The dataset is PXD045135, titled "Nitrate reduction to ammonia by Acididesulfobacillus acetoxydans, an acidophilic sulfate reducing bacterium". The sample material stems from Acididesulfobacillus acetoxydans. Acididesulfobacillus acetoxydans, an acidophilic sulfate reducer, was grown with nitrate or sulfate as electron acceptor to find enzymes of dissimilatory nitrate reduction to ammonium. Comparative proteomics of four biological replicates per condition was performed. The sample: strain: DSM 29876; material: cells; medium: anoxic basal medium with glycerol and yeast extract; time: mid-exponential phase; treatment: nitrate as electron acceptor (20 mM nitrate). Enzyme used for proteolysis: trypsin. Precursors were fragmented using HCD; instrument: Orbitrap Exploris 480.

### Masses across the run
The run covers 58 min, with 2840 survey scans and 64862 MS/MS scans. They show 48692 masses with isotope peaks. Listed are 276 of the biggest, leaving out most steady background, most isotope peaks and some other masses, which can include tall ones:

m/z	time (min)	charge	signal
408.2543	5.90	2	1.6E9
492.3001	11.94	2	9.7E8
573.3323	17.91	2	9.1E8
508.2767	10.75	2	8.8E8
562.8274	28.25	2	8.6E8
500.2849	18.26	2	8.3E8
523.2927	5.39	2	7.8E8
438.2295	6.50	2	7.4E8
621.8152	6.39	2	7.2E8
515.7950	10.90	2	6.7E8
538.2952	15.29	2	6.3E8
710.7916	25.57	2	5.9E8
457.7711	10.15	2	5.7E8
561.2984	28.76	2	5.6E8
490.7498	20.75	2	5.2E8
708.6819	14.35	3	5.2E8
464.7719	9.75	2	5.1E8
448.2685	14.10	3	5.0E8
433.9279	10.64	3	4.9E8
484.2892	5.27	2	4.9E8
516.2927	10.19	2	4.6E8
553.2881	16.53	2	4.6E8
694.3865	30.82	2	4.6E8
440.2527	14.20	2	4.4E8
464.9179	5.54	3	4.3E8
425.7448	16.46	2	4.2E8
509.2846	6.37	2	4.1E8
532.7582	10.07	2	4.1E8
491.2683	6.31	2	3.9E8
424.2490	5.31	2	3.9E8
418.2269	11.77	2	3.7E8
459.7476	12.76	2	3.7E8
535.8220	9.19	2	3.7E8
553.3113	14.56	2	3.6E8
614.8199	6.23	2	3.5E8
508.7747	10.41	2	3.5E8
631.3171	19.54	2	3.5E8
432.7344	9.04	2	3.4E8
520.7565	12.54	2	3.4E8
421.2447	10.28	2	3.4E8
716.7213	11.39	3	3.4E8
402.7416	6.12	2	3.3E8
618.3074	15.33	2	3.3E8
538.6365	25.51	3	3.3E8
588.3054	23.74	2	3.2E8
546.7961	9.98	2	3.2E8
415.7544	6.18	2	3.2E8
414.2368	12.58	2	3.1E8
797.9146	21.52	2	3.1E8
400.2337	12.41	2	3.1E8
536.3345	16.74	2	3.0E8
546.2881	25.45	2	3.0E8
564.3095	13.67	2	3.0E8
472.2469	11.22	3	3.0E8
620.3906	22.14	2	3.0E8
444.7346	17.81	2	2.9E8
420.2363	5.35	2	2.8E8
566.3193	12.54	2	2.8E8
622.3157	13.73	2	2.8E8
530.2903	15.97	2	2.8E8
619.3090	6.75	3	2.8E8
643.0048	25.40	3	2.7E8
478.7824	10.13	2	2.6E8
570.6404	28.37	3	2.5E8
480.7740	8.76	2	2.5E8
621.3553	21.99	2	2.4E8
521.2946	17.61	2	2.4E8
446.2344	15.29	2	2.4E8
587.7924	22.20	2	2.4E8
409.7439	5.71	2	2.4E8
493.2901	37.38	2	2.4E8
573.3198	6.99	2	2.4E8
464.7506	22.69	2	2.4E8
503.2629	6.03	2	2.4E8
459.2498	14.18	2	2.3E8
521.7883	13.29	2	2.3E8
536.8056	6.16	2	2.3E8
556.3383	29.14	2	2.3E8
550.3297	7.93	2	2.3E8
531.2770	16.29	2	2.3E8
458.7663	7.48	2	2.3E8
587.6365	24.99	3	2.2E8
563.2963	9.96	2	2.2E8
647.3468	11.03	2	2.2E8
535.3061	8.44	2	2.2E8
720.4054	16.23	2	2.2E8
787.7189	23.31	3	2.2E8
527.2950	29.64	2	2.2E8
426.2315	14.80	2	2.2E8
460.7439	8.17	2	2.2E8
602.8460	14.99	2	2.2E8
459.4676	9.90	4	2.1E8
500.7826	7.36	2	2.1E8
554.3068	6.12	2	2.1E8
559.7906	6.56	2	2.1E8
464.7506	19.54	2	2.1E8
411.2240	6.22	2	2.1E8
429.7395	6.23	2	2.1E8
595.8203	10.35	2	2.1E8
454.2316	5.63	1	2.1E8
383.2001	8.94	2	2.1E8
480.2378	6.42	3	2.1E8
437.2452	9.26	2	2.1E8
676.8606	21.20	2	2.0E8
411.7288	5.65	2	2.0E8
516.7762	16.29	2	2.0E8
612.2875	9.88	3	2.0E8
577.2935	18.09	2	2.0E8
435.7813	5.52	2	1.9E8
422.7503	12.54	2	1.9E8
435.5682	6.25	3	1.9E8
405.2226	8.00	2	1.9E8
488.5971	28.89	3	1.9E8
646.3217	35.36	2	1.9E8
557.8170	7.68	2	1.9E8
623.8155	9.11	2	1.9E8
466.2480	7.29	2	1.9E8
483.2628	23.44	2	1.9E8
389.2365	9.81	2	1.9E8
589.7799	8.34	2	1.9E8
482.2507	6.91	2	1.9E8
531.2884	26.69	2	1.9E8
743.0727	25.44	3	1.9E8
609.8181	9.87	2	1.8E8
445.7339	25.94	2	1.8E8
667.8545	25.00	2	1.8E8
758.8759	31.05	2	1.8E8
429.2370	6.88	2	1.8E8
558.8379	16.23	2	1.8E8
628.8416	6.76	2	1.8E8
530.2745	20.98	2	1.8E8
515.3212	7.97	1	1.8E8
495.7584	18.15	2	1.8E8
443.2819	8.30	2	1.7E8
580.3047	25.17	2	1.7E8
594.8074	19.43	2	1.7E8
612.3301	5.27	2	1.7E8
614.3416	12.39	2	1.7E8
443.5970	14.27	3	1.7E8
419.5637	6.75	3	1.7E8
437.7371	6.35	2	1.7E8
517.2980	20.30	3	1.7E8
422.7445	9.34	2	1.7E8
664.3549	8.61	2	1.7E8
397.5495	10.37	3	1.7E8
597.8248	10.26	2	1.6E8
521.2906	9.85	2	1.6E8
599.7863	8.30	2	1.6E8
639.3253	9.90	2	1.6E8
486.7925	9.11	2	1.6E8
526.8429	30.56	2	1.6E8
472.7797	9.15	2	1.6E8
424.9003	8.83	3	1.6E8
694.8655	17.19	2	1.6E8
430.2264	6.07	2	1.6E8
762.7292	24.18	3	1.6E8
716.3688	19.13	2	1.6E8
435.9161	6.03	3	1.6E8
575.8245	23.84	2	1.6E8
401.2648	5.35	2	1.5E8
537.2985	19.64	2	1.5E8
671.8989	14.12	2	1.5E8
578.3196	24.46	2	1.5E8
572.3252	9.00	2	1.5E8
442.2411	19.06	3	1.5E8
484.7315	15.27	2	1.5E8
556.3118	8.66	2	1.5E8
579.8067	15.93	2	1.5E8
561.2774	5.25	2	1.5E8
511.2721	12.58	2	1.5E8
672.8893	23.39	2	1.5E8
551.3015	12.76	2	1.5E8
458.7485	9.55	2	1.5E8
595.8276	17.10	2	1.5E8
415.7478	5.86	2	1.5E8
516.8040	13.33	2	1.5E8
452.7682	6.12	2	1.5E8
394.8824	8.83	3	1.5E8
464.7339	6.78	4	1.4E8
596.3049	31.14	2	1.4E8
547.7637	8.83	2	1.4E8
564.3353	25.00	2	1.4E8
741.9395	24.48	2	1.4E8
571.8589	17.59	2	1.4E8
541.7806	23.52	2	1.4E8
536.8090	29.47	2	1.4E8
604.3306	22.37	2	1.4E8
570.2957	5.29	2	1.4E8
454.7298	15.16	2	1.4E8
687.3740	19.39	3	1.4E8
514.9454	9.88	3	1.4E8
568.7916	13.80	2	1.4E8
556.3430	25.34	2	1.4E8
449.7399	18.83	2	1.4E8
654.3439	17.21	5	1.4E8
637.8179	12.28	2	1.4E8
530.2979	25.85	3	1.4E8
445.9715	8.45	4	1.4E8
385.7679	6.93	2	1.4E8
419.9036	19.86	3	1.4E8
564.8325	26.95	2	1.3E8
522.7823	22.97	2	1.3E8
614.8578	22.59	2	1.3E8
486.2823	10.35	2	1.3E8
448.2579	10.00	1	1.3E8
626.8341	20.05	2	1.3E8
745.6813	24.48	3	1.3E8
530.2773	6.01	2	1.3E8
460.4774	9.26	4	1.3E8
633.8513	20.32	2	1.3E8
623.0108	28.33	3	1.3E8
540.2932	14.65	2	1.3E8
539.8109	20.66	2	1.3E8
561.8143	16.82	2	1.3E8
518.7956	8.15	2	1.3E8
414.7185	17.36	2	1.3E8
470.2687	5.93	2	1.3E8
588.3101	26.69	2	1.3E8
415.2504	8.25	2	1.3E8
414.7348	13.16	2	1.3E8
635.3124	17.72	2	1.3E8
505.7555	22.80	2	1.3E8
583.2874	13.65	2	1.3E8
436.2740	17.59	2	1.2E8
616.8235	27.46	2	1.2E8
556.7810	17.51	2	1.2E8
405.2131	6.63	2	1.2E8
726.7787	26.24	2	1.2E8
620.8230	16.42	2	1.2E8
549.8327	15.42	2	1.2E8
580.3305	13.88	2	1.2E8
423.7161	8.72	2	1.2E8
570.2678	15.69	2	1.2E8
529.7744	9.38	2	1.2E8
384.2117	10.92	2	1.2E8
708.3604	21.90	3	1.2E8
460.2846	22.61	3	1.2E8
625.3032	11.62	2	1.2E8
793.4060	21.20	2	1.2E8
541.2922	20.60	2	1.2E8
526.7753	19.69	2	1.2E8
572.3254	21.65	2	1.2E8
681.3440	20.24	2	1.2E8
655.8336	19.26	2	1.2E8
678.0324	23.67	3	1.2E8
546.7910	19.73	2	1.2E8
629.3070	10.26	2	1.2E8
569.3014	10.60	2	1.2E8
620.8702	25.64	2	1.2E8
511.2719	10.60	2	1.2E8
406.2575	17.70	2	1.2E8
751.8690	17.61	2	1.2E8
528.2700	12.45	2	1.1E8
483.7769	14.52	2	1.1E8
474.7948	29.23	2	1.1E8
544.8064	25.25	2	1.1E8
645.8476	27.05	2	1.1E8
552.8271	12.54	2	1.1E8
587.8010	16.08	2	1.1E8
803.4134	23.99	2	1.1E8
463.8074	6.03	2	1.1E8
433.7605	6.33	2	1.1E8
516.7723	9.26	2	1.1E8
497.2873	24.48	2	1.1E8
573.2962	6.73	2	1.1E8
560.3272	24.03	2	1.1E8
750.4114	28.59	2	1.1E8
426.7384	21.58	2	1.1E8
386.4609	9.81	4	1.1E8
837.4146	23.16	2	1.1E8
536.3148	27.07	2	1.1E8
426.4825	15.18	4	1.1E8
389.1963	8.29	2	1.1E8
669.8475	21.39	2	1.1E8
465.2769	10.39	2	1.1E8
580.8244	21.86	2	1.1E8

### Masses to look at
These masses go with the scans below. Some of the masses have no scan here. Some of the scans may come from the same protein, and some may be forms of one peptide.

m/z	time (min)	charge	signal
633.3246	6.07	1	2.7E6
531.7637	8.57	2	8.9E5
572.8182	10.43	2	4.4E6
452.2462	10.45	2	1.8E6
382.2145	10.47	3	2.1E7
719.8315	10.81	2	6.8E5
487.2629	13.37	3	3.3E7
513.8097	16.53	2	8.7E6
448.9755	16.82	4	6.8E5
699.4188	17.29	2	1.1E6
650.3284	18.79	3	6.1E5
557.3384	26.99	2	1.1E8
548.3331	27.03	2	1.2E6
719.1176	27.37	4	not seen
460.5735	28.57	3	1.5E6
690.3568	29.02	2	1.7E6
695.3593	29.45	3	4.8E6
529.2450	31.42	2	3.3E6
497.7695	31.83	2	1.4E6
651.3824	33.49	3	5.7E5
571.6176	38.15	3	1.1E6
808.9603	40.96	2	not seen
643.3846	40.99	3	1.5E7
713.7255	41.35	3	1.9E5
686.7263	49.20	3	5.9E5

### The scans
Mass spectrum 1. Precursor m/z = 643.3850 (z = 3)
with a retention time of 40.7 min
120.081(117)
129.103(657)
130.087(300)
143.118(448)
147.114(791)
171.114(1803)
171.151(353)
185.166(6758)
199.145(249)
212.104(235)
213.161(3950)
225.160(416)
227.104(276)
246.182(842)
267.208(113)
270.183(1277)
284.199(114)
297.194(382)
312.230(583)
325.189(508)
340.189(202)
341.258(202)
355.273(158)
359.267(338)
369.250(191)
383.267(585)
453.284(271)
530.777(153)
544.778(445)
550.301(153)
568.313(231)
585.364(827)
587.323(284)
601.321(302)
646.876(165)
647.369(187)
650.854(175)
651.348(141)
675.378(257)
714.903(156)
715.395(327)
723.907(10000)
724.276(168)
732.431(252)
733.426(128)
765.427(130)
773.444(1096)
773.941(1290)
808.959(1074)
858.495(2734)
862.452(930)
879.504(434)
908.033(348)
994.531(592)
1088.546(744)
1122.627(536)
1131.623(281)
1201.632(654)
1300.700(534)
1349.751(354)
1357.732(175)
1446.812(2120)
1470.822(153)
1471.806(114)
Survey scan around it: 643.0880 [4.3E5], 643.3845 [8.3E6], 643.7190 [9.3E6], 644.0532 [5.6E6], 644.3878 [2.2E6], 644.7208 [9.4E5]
Matches:
1. IVVAVPGGLKDFFPEIVK [0.99]
From: Glycerol-3-phosphate dehydrogenase (DEACI_1302, A0A8S0W7E1)
Annotation: y13(2+) at 723.91, a2 at 185.17, b2 at 213.16, y16(2+) at 858.50, y13 at 1446.81, internal-VA at 171.11, y14(2+) isotope at 773.94, internal-VVA at 270.18, y14(2+) at 773.44, y15(2+) at 808.96, y2 at 246.18, y5 at 585.36, y1 at 147.11, y1-H2O at 129.10, y8 at 994.53, b4 at 383.27, b3 at 312.23, y9 at 1122.63, internal-AVPG at 325.19, internal-VA-CO at 143.12, y7 at 879.50, y12 at 1349.75, internal-VV-CO at 171.15, y17(2+) at 908.03, y3 at 359.27, y1-NH3 at 130.09, internal-PE at 227.10, internal-PGGLK at 453.28, y12(2+) at 675.38, y6 at 732.43, internal-VV at 199.15, internal-PGG at 212.10, internal-PGGLKD at 568.31, y3-H2O at 341.26, internal-PEI at 340.19, internal-VVAV at 369.25, y11(2+) at 646.88, a4 at 355.27, y13-H2O(2+) at 714.90, Imm-F at 120.08

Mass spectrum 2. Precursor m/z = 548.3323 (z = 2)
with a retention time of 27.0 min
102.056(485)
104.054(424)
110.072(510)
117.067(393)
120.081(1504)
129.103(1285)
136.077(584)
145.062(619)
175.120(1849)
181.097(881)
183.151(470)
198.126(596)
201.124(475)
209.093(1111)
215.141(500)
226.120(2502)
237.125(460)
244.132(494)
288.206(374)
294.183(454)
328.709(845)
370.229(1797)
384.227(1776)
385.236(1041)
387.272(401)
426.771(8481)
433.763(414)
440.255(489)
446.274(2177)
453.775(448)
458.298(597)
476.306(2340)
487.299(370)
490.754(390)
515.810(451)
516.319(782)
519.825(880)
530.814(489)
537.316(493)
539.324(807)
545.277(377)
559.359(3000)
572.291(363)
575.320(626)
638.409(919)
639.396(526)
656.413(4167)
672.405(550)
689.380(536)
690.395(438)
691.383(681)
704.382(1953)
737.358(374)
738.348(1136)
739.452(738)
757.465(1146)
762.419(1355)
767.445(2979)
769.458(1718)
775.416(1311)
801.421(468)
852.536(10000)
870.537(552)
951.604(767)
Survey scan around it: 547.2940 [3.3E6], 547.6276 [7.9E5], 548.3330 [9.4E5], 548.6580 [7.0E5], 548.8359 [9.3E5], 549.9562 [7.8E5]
Matches:
1. GSVLT(-18.01)PLGTLR [0.85]
2. other [0.15]
From: Glycerol-3-phosphate dehydrogenase (DEACI_1302, A0A8S0W7E1)
Annotation: y8 at 852.54, y8(2+) at 426.77, y6 at 656.41, y5 at 559.36, b3-H2O at 226.12, y9(2+) at 476.31, y4 at 446.27, y1 at 175.12, y7(2+) at 370.23, y6-H2O at 638.41, internal-T(-18.01)P at 181.10, y10(2+) at 519.83, y6(2+) at 328.71, precursor-H2O(2+) at 539.32, y9 at 951.60, y7 at 739.45, b2 at 145.06, internal-TL at 215.14, b3 at 244.13, b5 at 440.26, internal-LT(-18.01)P at 294.18, a2 at 117.07, y2 at 288.21

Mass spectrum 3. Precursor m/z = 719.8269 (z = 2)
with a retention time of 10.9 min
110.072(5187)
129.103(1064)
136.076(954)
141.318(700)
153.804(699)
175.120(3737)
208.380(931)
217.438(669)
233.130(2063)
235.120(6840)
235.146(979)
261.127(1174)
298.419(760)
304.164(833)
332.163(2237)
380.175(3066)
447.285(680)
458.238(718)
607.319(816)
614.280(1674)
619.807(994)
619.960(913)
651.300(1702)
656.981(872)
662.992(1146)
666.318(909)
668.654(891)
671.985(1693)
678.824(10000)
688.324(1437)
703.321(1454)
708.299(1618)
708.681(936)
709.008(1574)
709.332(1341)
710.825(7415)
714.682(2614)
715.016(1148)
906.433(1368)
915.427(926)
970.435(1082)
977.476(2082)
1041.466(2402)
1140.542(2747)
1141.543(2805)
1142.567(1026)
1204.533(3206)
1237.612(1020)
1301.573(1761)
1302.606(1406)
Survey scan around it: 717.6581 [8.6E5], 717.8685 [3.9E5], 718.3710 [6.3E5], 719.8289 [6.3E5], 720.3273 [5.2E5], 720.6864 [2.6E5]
Matches:
1. HPYAYVGEM(+15.99)AER [0.99]
From: Glycerol-3-phosphate dehydrogenase (DEACI_1302, A0A8S0W7E1)
Annotation: precursor-H2O(2+) at 710.83, b2 at 235.12, Imm-H at 110.07, y1 at 175.12, y10 at 1204.53, b3-H2O at 380.18, y10-CH4SO isotope at 1141.54, y10-CH4SO at 1140.54, y9 at 1041.47, internal-PYA at 332.16, y9-CH4SO at 977.48, internal-PY-CO at 233.13, y11 at 1301.57, y11(2+) at 651.30, b5-H2O at 614.28, y6 at 708.30, y8-CH4SO at 906.43, internal-PY at 261.13, y8 at 970.44, Imm-Y at 136.08, y2 at 304.16, y4-CH4SO at 458.24

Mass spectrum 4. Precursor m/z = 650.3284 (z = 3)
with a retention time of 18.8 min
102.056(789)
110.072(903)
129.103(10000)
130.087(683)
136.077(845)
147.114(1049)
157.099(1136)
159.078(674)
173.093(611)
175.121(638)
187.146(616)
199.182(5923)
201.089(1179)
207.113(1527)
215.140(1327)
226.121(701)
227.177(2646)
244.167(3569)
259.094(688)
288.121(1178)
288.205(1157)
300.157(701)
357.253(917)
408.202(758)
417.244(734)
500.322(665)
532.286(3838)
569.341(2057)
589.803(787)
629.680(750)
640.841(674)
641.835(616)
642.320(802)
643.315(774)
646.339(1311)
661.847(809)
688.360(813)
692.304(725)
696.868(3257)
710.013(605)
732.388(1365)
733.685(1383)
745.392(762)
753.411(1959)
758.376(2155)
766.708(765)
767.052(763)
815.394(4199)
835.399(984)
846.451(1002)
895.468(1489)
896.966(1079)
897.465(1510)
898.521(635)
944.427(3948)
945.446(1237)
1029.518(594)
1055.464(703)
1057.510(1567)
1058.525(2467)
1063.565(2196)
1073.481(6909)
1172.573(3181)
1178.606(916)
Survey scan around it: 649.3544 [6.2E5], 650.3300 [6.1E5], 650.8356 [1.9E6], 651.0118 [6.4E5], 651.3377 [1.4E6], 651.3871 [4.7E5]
Matches:
1. RLEKHPYAYVGEMAER [0.60]
2. other [0.40]
From: Glycerol-3-phosphate dehydrogenase (DEACI_1302, A0A8S0W7E1), if the peptide is right
Annotation: Imm-H at 110.07, Imm-Y at 136.08, Imm-E at 102.06, y6 at 692.30, y1 at 175.12
Another precursor seems to contribute: LIEEGPEDELR (2+, m/z 650.33): b2 at 227.18, y2 at 288.21, y3 at 417.24, y7 at 815.39, y8 at 944.43, y9 at 1073.48

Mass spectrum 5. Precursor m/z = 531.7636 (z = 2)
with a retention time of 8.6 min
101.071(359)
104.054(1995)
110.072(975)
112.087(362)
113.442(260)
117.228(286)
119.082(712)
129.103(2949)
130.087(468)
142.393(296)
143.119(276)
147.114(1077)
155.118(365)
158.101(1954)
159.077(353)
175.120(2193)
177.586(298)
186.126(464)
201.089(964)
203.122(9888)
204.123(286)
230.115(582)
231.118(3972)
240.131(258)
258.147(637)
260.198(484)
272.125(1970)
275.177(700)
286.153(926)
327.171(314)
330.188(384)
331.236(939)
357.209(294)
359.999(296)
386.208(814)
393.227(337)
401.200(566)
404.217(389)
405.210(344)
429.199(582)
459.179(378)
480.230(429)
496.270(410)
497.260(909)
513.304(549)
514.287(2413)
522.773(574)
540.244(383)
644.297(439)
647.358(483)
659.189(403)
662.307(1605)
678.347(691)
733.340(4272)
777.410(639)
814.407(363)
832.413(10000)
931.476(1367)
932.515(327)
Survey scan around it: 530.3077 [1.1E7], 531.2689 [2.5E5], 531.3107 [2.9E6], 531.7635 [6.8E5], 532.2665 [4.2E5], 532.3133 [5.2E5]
Matches:
1. MVVAEEEQK [0.99]
From: Stage 0 sporulation protein A homolog (DEACI_0988, A0A8S0XAU4)
Annotation: y7 at 832.41, a2 at 203.12, y6 at 733.34, b2 at 231.12, y1-H2O at 129.10, Imm-M at 104.05, y5 at 662.31, y8 at 931.48, y1 at 147.11, internal-AE at 201.09, y3-H2O at 386.21, y2 at 275.18, y2-NH3 at 258.15, internal-VAEE at 429.20, y1-NH3 at 130.09, y5-H2O at 644.30, y3 at 404.22, b3 at 330.19, internal-AEEE at 459.18, y7-H2O at 814.41, Imm-Q at 101.07

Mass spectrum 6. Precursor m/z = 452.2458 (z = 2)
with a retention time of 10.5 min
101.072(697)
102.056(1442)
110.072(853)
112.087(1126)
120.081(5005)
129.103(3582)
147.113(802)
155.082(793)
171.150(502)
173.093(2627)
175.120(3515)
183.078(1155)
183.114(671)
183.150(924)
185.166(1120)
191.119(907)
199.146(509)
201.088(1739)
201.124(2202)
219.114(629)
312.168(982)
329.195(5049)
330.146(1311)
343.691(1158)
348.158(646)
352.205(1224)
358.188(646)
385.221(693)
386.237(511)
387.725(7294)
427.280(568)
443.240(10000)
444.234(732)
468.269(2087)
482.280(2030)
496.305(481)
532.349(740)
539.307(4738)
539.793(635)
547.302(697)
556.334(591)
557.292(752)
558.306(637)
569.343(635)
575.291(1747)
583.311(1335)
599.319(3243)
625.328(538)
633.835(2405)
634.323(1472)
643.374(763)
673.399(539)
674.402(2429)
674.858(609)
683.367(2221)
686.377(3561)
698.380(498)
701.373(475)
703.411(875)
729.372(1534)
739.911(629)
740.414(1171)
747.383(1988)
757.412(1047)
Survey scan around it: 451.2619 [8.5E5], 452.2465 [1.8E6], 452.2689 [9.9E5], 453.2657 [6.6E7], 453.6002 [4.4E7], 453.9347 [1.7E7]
Matches:
1. EAFARPGR [0.98]
From: Tryptophan synthase alpha chain (trpA, A0A8S0WGP0)
Annotation: precursor-H2O(2+) at 443.24, y7(2+) at 387.73, y3 at 329.20, Imm-F at 120.08, y5-NH3 at 539.31, y6-NH3 at 686.38, y1 at 175.12, a2 at 173.09, y4-NH3 at 468.27, b5 at 575.29, b2 at 201.09, b7 at 729.37, a1 at 102.06, b3-H2O at 330.15, y6(2+) at 352.21, y6-NH3(2+) at 343.69, b2-H2O at 183.08, Imm-R-NH3 at 112.09, y7-NH3 at 757.41, y3-NH3 at 312.17, internal-AF-CO at 191.12, internal-PG at 155.08, a5 at 547.30, b3 at 348.16, internal-AF at 219.11, y5 at 556.33, a7 at 701.37

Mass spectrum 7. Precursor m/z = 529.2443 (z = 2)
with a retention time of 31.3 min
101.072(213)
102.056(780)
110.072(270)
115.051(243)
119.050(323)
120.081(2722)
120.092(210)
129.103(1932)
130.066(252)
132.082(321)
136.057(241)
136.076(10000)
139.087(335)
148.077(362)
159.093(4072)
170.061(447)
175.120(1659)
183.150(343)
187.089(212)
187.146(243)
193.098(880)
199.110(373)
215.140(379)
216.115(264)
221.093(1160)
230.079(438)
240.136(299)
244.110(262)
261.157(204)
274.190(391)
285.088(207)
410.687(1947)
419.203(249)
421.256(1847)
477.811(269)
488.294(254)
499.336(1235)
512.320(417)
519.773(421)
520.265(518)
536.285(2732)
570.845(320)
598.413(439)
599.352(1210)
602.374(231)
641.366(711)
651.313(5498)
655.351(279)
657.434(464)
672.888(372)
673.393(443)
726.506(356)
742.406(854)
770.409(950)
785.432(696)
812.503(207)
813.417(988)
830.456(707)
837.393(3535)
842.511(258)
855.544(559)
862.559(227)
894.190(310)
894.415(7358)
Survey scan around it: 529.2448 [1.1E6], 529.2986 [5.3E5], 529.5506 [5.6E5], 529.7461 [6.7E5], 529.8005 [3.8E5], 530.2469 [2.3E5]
Matches:
1. YGWDDFVR [0.99]
From: Tryptophan synthase alpha chain (trpA, A0A8S0WGP0)
Annotation: Imm-Y at 136.08, y7 at 894.42, y5 at 651.31, Imm-W at 159.09, y6 at 837.39, y4 at 536.29, Imm-F at 120.08, y6-NH3(2+) at 410.69, y3 at 421.26, y1 at 175.12, b2 at 221.09, a2 at 193.10, y2 at 274.19, internal-GW-CO at 216.12, internal-GW at 244.11, y6(2+) at 419.20
Another precursor seems to contribute: LRLEEEFGGEVEKVPVKR (4+, m/z 529.30): y4 at 499.34, b4 at 512.32, b5 at 641.37, y6 at 726.51, b6 at 770.41, y7 at 855.54

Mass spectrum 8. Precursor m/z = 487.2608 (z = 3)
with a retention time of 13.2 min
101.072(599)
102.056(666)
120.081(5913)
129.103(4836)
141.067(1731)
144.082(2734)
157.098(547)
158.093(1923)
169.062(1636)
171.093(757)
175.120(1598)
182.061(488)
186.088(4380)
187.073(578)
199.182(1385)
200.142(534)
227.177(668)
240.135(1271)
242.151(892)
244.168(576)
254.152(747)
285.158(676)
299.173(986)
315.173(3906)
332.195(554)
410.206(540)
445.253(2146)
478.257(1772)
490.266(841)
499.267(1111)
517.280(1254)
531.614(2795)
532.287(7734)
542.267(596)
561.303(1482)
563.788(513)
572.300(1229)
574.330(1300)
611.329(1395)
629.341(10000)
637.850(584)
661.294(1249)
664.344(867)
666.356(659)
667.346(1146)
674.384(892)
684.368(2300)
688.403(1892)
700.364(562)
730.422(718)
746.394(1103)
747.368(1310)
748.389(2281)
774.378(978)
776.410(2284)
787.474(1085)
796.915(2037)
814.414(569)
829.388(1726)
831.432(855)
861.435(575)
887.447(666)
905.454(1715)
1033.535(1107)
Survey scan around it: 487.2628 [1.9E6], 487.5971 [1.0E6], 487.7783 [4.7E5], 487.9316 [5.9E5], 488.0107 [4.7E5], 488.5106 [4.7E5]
Matches:
1. ANLQKEFPSGNVR [0.99]
From: Glycerol-3-phosphate dehydrogenase (DEACI_1302, A0A8S0W7E1)
Annotation: y6 at 629.34, y5 at 532.29, Imm-F at 120.08, b2 at 186.09, y6(2+) at 315.17, b6 at 684.37, y7 at 776.41, y4 at 445.25, a2 at 158.09, y8 at 905.45, b2-NH3 at 169.06, y1 at 175.12, y6-H2O at 611.33, y9(2+) at 517.28, y10-H2O(2+) at 572.30, b6-NH3 at 667.35, b3 at 299.17, internal-LQ at 242.15, Imm-E at 102.06, y8-H2O at 887.45, b6-H2O at 666.36, Imm-Q at 101.07, y11(2+) at 637.85, b7-NH3 at 814.41, b4-NH3 at 410.21

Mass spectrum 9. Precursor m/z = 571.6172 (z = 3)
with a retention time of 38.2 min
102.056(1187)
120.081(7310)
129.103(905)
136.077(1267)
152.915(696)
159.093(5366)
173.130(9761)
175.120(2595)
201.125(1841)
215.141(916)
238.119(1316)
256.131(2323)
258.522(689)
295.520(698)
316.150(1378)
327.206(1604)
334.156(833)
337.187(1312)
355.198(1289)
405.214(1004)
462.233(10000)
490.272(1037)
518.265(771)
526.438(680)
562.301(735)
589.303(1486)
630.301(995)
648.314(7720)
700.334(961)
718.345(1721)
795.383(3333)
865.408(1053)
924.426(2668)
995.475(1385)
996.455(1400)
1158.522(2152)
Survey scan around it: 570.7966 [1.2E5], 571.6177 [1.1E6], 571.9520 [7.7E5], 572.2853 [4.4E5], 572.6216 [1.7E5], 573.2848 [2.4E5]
Matches:
1. SIPGTVYAEFWGTER [0.99]
From: Glycerol-3-phosphate dehydrogenase (DEACI_1302, A0A8S0W7E1)
Annotation: y4 at 462.23, a2 at 173.13, y5 at 648.31, Imm-F at 120.08, Imm-W at 159.09, y6 at 795.38, y7 at 924.43, y1 at 175.12, internal-PGT at 256.13, y9 at 1158.52, b2 at 201.13, a4 at 327.21, internal-PGTVYA at 589.30, y8 at 995.48, y5-NH3(2+) at 316.15, internal-PGT-H2O at 238.12, b4-H2O at 337.19, b4 at 355.20, Imm-Y at 136.08, Imm-E at 102.06, y3 at 405.21, y5-H2O at 630.30, internal-FW at 334.16, internal-PGTVY at 518.27

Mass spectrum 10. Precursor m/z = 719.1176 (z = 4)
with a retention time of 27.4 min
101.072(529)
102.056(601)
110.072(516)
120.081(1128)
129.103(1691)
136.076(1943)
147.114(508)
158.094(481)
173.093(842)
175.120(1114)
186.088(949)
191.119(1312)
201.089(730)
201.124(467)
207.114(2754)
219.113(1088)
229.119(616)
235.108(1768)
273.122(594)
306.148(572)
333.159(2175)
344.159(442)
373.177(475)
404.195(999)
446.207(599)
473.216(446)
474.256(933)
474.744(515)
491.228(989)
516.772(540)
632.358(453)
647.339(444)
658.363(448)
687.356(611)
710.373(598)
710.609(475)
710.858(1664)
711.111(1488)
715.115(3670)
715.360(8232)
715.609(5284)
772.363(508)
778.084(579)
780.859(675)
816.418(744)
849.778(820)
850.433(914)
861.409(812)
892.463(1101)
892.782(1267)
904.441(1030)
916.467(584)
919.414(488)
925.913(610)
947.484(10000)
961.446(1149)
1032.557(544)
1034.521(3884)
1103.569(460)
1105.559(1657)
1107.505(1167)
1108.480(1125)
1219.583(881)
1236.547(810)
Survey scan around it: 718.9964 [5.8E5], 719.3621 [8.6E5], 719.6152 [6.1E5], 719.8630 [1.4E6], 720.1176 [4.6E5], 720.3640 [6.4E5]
Matches: none found

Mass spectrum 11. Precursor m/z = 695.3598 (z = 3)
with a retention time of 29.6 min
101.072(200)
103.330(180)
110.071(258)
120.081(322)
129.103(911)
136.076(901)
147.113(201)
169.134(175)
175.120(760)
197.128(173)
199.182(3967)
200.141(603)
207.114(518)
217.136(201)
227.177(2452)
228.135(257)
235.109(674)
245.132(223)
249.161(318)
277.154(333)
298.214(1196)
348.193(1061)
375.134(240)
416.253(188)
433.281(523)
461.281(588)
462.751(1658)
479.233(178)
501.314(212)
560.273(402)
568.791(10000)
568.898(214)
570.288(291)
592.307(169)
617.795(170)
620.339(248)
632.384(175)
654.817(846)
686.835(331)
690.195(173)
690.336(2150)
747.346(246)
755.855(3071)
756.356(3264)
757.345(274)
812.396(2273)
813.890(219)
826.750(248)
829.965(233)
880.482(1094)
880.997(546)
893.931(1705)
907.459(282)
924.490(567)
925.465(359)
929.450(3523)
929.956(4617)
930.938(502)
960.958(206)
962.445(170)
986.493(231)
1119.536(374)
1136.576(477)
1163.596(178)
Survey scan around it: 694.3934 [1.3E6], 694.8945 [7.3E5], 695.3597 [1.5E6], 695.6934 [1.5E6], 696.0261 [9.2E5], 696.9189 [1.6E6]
Matches:
1. LIAYLMAGDPDYETSLRR [0.99]
From: Tryptophan synthase alpha chain (trpA, A0A8S0WGP0)
Annotation: y9(2+) at 568.79, y16(2+) isotope at 929.96, a2 at 199.18, y16(2+) at 929.45, y13(2+) isotope at 756.36, y13(2+) at 755.86, b2 at 227.18, y14(2+) at 812.40, y12(2+) at 690.34, y15(2+) at 893.93, y7(2+) at 462.75, b3 at 298.21, internal-IAY at 348.19, Imm-Y at 136.08, y11(2+) at 654.82, y1 at 175.12, internal-AY at 235.11, b4 at 461.28, y7 at 924.49, a4 at 433.28, internal-AY-CO at 207.11, y9 at 1136.58, y9-NH3(2+) at 560.27, internal-YL at 277.15, internal-YL-CO at 249.16, y13-NH3(2+) at 747.35, internal-MAGD at 375.13, internal-LM at 245.13, internal-LM-CO at 217.14, internal-AYLM at 479.23, y5 at 632.38, y10-NH3(2+) at 617.80

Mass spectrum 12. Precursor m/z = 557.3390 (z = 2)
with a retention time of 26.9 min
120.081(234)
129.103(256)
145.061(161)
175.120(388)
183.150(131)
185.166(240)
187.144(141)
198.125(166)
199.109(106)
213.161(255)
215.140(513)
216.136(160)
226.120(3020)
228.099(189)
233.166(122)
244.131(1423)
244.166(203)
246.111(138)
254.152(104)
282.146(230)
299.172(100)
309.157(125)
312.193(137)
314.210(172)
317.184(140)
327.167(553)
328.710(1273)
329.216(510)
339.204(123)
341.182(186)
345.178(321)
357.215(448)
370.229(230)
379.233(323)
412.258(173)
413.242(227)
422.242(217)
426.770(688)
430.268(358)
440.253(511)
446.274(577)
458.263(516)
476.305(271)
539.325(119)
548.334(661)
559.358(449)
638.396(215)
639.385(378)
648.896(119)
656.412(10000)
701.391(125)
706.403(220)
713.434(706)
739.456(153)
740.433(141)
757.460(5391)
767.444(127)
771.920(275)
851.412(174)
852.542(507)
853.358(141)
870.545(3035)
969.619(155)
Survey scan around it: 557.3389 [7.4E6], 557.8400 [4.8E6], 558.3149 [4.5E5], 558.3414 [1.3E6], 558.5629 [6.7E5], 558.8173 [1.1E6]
Against scan 2, this peptide measures about 18.01 Da heavier. The peaks in common include that scan's b2, b3, y1, y4, y5, y6 and y6(2+). Moved by the same mass, divided by the ion's charge: scan 2's b5 to 458.26, y7 to 757.46, y7(2+) to 379.23, y8 to 870.55, y9 to 969.62.
Matches:
1. GSVLTPLGTLR [0.99]
From: Glycerol-3-phosphate dehydrogenase (DEACI_1302, A0A8S0W7E1)
Annotation: y6 at 656.41, y7 at 757.46, y8 at 870.55, b3-H2O at 226.12, b3 at 244.13, y6(2+) at 328.71, y8-H2O(2+) at 426.77, precursor-H2O(2+) at 548.33, y4 at 446.27, b5 at 458.26, internal-LT at 215.14, b5-H2O at 440.25, y8-H2O at 852.54, y5 at 559.36, b4 at 357.22, y1 at 175.12, y6-NH3 at 639.39, a5 at 430.27, y7(2+) at 379.23, y9-H2O(2+) at 476.31, internal-VL at 213.16, internal-VL-CO at 185.17, y7-H2O(2+) at 370.23, y6-H2O at 638.40, internal-VLT at 314.21, b2 at 145.06, a3 at 216.14, y9 at 969.62, y7-H2O at 739.46, internal-LT-CO at 187.14, y7-NH3 at 740.43, internal-LTP at 312.19, b4-H2O at 339.20, internal-TP at 199.11

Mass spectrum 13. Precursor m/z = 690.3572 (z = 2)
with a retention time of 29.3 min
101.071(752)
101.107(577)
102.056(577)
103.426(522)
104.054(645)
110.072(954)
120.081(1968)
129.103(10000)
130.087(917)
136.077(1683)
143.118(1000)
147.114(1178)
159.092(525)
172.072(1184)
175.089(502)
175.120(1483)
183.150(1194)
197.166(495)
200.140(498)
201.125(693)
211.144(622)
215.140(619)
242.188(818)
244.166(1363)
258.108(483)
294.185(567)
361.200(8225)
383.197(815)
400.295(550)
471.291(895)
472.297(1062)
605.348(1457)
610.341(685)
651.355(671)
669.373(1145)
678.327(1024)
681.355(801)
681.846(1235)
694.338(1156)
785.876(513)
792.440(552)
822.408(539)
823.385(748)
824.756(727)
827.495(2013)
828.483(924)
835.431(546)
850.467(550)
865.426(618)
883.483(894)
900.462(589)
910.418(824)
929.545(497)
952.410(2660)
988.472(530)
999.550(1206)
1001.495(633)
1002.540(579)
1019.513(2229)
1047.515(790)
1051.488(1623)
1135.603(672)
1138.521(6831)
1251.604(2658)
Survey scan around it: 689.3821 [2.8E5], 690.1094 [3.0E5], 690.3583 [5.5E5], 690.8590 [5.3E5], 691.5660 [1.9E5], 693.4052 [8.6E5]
Matches:
1. KLSVEEFADWR [0.99]
From: Glycerol-3-phosphate dehydrogenase (DEACI_1302, A0A8S0W7E1)
Annotation: y2 at 361.20, y9 at 1138.52, y10 at 1251.60, b9 at 1019.51, Imm-F at 120.08, y8 at 1051.49, y1 at 175.12, precursor-NH3(2+) at 681.85, y5 at 694.34, b2 at 242.19, precursor-H2O(2+) at 681.36, y6 at 823.39, internal-LS at 201.13, b9-H2O at 1001.50, a1 at 101.11, Imm-E at 102.06, Imm-W at 159.09

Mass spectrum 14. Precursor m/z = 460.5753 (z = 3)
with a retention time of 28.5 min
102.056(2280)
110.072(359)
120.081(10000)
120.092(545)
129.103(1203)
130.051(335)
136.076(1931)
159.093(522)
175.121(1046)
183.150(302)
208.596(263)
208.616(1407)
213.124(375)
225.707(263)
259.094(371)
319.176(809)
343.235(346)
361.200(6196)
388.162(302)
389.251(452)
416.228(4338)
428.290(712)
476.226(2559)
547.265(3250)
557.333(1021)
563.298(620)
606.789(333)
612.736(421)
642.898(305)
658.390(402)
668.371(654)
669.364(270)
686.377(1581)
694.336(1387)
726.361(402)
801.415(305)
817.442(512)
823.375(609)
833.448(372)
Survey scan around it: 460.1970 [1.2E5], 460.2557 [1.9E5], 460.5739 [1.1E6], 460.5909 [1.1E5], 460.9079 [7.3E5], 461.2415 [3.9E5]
Same neutral mass as scan 13, in a different charge state. The peaks in common include scan 13's y1, y2, y5 and y6.
Matches:
1. KLSVEEFADWR [0.99]
From: Glycerol-3-phosphate dehydrogenase (DEACI_1302, A0A8S0W7E1)
Annotation: Imm-F at 120.08, y2 at 361.20, y4 at 547.27, y3 at 476.23, Imm-E at 102.06, b6 at 686.38, y5 at 694.34, y1 at 175.12, b5 at 557.33, b4 at 428.29, b6-H2O at 668.37, y6 at 823.38, Imm-W at 159.09, b7 at 833.45, internal-EE at 259.09

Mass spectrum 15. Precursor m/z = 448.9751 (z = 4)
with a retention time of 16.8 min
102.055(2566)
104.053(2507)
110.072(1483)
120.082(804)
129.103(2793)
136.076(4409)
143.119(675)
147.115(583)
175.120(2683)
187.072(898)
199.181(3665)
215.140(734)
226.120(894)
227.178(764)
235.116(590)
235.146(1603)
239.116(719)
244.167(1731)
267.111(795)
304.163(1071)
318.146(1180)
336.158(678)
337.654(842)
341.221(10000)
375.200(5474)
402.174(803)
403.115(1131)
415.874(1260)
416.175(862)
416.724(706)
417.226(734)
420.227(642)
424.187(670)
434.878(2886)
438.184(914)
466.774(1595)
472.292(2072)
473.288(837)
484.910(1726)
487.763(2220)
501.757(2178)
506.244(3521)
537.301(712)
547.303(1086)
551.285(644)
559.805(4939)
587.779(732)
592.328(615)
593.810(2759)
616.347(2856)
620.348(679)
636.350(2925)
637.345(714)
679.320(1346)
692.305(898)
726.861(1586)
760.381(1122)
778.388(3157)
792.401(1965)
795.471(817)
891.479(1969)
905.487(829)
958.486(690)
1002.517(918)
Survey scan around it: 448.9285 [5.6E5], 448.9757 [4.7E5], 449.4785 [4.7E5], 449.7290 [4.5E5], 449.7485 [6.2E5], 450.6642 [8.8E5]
Matches:
1. LEKHPYAYVGEMAER [0.99]
From: Glycerol-3-phosphate dehydrogenase (DEACI_1302, A0A8S0W7E1)
Annotation: y3 at 375.20, Imm-Y at 136.08, y4 at 506.24, y1 at 175.12, Imm-E at 102.06, Imm-M at 104.05, b8(2+) at 501.76, Imm-H at 110.07, y5(2+) at 318.15, y2 at 304.16, b8 at 1002.52, y6 at 692.31, y6-H2O(2+) at 337.65, a2 at 215.14, b9(2+) at 551.29, b7(2+) at 420.23
Another precursor seems to contribute: LLGEHGNALVPPK (3+, m/z 448.93): y1 at 147.12, b2 at 227.18, y2 at 244.17, y3 at 341.22, b8 at 792.40, y8 at 795.47, b9 at 905.49

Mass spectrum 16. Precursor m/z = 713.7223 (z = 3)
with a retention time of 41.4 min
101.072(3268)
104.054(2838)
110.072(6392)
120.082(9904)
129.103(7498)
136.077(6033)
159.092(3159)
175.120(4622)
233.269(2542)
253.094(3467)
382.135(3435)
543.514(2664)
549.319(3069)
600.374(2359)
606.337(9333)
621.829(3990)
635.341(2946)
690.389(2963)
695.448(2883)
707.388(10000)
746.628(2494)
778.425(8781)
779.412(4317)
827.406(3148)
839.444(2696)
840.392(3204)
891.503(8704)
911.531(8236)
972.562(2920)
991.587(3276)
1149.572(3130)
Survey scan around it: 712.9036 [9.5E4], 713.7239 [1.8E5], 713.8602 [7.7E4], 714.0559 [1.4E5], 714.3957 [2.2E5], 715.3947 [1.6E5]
Matches:
1. GKETALTAETFVLATGGFLGR [0.90]
From: Glycerol-3-phosphate dehydrogenase (DEACI_1302, A0A8S0W7E1)
Annotation: y7 at 707.39, Imm-F at 120.08, y6 at 606.34, y8 at 778.43, y9 at 891.50, y1 at 175.12, b11 at 1149.57, y5 at 549.32, y10-H2O at 972.56

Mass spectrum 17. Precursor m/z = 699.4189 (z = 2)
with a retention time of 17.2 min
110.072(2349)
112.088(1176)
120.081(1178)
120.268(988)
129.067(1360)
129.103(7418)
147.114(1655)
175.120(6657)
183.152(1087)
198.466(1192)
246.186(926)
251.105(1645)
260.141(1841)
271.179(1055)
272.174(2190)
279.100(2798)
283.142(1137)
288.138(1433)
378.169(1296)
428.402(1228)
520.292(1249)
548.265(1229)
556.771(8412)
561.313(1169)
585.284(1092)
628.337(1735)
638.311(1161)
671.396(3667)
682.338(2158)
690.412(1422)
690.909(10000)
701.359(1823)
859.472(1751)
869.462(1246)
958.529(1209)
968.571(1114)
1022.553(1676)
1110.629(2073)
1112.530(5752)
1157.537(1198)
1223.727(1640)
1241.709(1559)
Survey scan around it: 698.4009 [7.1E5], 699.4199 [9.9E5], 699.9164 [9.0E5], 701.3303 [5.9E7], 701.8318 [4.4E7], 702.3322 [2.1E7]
Matches:
1. RLGIVTSPSGAALR [0.99]
From: Exodeoxyribonuclease 7 large subunit (xseA, A0A8S0W3Z2)
Annotation: precursor-NH3(2+) at 690.91, y1 at 175.12, y7 at 671.40, b12 at 1110.63, y9 at 859.47, b11-NH3 at 1022.55, b13 at 1223.73, y13 at 1241.71, precursor-H2O(2+) at 690.41, b11(2+) at 520.29, y10 at 958.53, Imm-R-NH3 at 112.09, b10 at 968.57, y2-NH3 at 271.18

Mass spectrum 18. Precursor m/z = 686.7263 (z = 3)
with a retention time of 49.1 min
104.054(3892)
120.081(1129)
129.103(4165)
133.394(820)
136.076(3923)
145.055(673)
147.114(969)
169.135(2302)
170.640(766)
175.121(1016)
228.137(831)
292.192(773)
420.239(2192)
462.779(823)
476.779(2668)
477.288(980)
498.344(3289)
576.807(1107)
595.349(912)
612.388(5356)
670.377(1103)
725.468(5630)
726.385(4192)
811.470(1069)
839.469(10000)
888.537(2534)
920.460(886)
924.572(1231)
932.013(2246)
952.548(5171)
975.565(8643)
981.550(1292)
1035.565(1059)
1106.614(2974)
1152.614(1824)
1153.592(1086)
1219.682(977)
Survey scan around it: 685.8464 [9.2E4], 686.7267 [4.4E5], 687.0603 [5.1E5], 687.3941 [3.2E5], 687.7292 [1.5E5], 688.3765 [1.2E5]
Matches:
1. ERETPLLLMSYLNPLLR [0.99]
From: Tryptophan synthase alpha chain (trpA, A0A8S0WGP0)
Annotation: b7 at 839.47, y8 at 975.57, y6 at 725.47, y5 at 612.39, b8 at 952.55, b6 at 726.39, Imm-Y at 136.08, Imm-M at 104.05, y4 at 498.34, y9 at 1106.61, b8(2+) at 476.78, y7 at 888.54, b7(2+) at 420.24, b10-H2O at 1152.61, b10-H2O(2+) at 576.81, b10-NH3 at 1153.59, a7 at 811.47, y1 at 175.12, y10 at 1219.68, internal-LN at 228.14

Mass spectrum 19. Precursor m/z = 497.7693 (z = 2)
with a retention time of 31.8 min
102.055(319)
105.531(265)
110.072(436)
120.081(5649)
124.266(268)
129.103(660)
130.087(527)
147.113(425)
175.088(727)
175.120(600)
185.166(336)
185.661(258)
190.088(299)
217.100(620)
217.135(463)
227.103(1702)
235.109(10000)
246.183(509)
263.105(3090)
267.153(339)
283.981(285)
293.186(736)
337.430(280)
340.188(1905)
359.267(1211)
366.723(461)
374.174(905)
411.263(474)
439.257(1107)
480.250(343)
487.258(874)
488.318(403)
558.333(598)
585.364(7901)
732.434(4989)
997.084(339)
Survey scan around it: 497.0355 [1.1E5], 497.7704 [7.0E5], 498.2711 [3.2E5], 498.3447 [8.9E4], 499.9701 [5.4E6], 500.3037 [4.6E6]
Against scan 1, the neutral mass is about 933.61 Da lighter. Recurring here: that scan's y1, y2, y3, y5 and y6.
Matches:
1. DFFPEIVK [0.99]
From: Glycerol-3-phosphate dehydrogenase (DEACI_1302, A0A8S0W7E1)
Annotation: a2 at 235.11, y5 at 585.36, Imm-F at 120.08, y6 at 732.43, b2 at 263.11, internal-PEI at 340.19, internal-PE at 227.10, y3 at 359.27, internal-PEIV at 439.26, internal-FPE at 374.17, internal-FPEI at 487.26, y5(2+) at 293.19, y1-H2O at 129.10, y1-NH3 at 130.09, y2 at 246.18, y6(2+) at 366.72, y1 at 147.11, Imm-E at 102.06

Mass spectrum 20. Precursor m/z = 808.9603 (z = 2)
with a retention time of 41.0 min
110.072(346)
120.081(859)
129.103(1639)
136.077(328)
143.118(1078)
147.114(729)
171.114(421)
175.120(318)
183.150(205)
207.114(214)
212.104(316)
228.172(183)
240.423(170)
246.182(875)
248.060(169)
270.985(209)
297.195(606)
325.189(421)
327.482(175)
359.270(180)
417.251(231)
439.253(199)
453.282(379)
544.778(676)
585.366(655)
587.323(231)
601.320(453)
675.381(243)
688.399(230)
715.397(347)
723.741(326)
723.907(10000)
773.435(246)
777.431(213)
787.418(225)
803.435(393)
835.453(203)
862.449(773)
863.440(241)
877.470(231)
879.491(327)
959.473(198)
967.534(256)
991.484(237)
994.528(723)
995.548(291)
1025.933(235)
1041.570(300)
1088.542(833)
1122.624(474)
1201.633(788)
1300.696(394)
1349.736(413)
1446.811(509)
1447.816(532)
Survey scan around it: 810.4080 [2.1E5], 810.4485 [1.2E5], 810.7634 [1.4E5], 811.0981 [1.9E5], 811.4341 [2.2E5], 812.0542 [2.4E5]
Against scan 1, this peptide measures about 311.23 Da lighter. The peaks in common include that scan's y7, y8, y9, y12, y12(2+), y13, y13(2+) and y14(2+).
Matches:
1. AVPGGLKDFFPEIVK [0.99]
From: Glycerol-3-phosphate dehydrogenase (DEACI_1302, A0A8S0W7E1)
Annotation: y13(2+) at 723.91, y1-H2O at 129.10, a2 at 143.12, y2 at 246.18, Imm-F at 120.08, y1 at 147.11, y8 at 994.53, y5 at 585.37, a4 at 297.20, y13 isotope at 1447.82, y13 at 1446.81, y9 at 1122.62, b4 at 325.19, b2 at 171.11, y12 at 1349.74, internal-PGGLK at 453.28, y6-NH3 at 715.40, y7 at 879.49, internal-PGG at 212.10, y14(2+) at 773.44, y12(2+) at 675.38, y2-H2O at 228.17, y3 at 359.27

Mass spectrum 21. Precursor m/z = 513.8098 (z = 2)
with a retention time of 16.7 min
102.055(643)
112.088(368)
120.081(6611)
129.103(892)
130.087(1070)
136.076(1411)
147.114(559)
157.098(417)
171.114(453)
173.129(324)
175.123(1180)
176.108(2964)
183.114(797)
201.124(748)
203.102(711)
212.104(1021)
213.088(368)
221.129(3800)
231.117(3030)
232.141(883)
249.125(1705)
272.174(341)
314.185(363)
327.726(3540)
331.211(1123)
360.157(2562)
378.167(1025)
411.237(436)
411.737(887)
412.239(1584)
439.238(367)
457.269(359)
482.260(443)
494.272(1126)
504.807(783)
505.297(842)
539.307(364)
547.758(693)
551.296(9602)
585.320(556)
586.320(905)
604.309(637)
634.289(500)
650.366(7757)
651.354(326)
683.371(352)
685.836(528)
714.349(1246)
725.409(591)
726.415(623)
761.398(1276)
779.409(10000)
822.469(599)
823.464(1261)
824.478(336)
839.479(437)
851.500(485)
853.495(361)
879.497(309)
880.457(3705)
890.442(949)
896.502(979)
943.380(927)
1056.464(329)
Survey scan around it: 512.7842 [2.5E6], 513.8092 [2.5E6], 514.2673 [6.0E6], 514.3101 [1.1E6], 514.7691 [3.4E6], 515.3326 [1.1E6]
Matches:
1. LGSDLRLPR [0.90]
From: Tryptophan synthase alpha chain (trpA, A0A8S0WGP0)
Annotation: y5(2+) at 327.73, y8-NH3 at 896.50, precursor-NH3(2+) at 505.30, precursor-H2O(2+) at 504.81, b2 at 171.11, y7-NH3 at 839.48, Imm-R-NH3 at 112.09, y8(2+) at 457.27, y2 at 272.17
Another precursor seems to contribute: FTEVGYVGR (2+, m/z 514.27): y2 at 232.14, b2 at 249.13, y3 at 331.21, b3 at 378.17, y4 at 494.27, y5 at 551.30, y6 at 650.37, y7 at 779.41, y8 at 880.46

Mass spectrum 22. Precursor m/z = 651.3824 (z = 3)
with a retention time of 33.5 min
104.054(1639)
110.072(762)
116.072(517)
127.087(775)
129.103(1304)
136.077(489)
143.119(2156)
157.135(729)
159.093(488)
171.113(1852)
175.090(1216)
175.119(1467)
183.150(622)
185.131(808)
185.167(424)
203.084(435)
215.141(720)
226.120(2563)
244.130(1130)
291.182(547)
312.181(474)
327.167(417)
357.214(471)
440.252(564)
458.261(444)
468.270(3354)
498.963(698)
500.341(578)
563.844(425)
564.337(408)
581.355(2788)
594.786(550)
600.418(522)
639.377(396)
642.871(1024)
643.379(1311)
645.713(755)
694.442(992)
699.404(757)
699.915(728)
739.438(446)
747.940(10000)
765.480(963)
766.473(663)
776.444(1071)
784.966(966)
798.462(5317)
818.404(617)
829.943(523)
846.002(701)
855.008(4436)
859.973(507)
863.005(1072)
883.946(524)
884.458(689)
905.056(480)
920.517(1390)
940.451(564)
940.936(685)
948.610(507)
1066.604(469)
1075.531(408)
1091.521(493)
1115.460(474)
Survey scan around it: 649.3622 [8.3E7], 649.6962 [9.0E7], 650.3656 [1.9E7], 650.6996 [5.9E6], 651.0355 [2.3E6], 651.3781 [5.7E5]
Compared with scan 12, the neutral mass is about 838.46 Da heavier. Recurring here: scan 12's b3, b4, b5 and y1. Shifted by that mass, divided by the ion's charge: that scan's y6(2+) to 747.94 (y13(2+) here), y7(2+) to 798.46 (y14(2+) here).
Matches:
1. GSVLTPLGTLRETELLPR [0.90]
From: Glycerol-3-phosphate dehydrogenase (DEACI_1302, A0A8S0W7E1)
Annotation: y13(2+) at 747.94, y14(2+) at 798.46, y15(2+) at 855.01, b3-H2O at 226.12, internal-LG-CO at 143.12, internal-LG at 171.11, y1 at 175.12, b3 at 244.13, y11(2+) at 642.87, y12(2+) at 699.40, precursor-NH3(3+) at 645.71, internal-LT at 215.14, y15-H2O(2+) at 846.00, b5-H2O at 440.25, b4 at 357.21, b5 at 458.26

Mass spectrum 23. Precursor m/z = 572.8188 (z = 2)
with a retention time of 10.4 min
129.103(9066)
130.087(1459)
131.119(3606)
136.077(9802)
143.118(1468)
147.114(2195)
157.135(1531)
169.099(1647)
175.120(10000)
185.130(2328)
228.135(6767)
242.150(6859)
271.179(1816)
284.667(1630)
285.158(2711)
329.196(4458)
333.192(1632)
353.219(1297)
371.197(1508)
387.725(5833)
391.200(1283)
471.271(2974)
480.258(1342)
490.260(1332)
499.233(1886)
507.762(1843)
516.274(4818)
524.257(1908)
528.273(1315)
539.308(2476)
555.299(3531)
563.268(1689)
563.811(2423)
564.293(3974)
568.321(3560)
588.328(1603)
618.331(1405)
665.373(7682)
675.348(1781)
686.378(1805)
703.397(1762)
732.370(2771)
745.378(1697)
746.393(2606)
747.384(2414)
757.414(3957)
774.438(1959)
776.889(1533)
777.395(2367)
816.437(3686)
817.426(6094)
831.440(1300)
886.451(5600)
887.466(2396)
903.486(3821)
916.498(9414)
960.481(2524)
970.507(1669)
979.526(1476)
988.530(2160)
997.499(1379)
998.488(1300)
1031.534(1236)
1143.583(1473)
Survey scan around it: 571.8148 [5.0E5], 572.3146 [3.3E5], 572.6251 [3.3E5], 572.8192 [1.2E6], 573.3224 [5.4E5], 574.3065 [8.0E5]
Against scan 6, the neutral mass is about 241.15 Da heavier. The two peak together, so the shorter may have broken off the longer in the ion source. Recurring here: that scan's y1, y3 and y7(2+). Moved by the same mass: scan 6's b5 to 816.44 (b7 here), b7 to 970.51 (b9 here).
Matches:
1. LQEAFARPGR [0.99]
From: Tryptophan synthase alpha chain (trpA, A0A8S0WGP0)
Annotation: y1 at 175.12, b2 at 242.15, y7(2+) at 387.73, y8-NH3 at 886.45, y9(2+) at 516.27, y3 at 329.20, precursor-NH3(2+) at 564.29, y7-NH3 at 757.41, y8 at 903.49, b7 at 816.44, y5-NH3 at 539.31, precursor-H2O(2+) at 563.81, y7 at 774.44, y9-NH3(2+) at 507.76, y6-NH3 at 686.38, y6 at 703.40, b9 at 970.51, b3 at 371.20, y9 at 1031.53

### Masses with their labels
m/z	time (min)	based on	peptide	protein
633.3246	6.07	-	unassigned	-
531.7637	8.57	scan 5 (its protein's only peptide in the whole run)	MVVAEEEQK	Stage 0 sporulation protein A homolog (A0A8S0XAU4) (rests on one peptide)
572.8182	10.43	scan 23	LQEAFARPGR	trpA
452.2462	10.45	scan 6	EAFARPGR	trpA
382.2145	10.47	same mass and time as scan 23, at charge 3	LQEAFARPGR	trpA
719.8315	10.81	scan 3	HPYAYVGEM(+15.99)AER	Glycerol-3-phosphate dehydrogenase (A0A8S0W7E1)
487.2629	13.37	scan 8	ANLQKEFPSGNVR	Glycerol-3-phosphate dehydrogenase (A0A8S0W7E1)
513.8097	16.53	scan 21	LGSDLRLPR	trpA
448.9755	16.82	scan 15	LEKHPYAYVGEMAER	Glycerol-3-phosphate dehydrogenase (A0A8S0W7E1)
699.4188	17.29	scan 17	RLGIVTSPSGAALR	xseA
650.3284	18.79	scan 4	RLEKHPYAYVGEMAER (uncertain)	Glycerol-3-phosphate dehydrogenase (A0A8S0W7E1), if the peptide is right
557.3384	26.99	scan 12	GSVLTPLGTLR	Glycerol-3-phosphate dehydrogenase (A0A8S0W7E1)
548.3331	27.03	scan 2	GSVLT(-18.01)PLGTLR	Glycerol-3-phosphate dehydrogenase (A0A8S0W7E1)
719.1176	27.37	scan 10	unassigned	-
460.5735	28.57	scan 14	KLSVEEFADWR	Glycerol-3-phosphate dehydrogenase (A0A8S0W7E1)
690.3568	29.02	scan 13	KLSVEEFADWR	Glycerol-3-phosphate dehydrogenase (A0A8S0W7E1)
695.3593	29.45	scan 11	LIAYLMAGDPDYETSLRR	trpA
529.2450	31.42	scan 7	YGWDDFVR	trpA
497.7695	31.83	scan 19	DFFPEIVK	Glycerol-3-phosphate dehydrogenase (A0A8S0W7E1)
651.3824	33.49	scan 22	GSVLTPLGTLRETELLPR	Glycerol-3-phosphate dehydrogenase (A0A8S0W7E1)
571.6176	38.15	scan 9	SIPGTVYAEFWGTER	Glycerol-3-phosphate dehydrogenase (A0A8S0W7E1)
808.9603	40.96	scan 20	AVPGGLKDFFPEIVK	Glycerol-3-phosphate dehydrogenase (A0A8S0W7E1)
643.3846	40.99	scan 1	IVVAVPGGLKDFFPEIVK	Glycerol-3-phosphate dehydrogenase (A0A8S0W7E1)
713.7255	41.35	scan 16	GKETALTAETFVLATGGFLGR	Glycerol-3-phosphate dehydrogenase (A0A8S0W7E1)
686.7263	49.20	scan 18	ERETPLLLMSYLNPLLR	trpA

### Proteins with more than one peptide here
- Scans 1, 2, 3, 8, 9, 12, 13, 14, 15, 16, 19, 20 and 22: 11 peptides of Glycerol-3-phosphate dehydrogenase (DEACI_1302, A0A8S0W7E1). These scans cover residues 55-69, 89-106, 119-149, 152-162, 167-181 and 281-301 of its 395 residues. Scan 4 may belong here too.
- Scans 6, 7, 11, 18, 21 and 23: 6 peptides of Tryptophan synthase alpha chain (trpA, A0A8S0WGP0). These scans cover residues 5-14, 19-36, 91-115 and 202-210 of its 279 residues.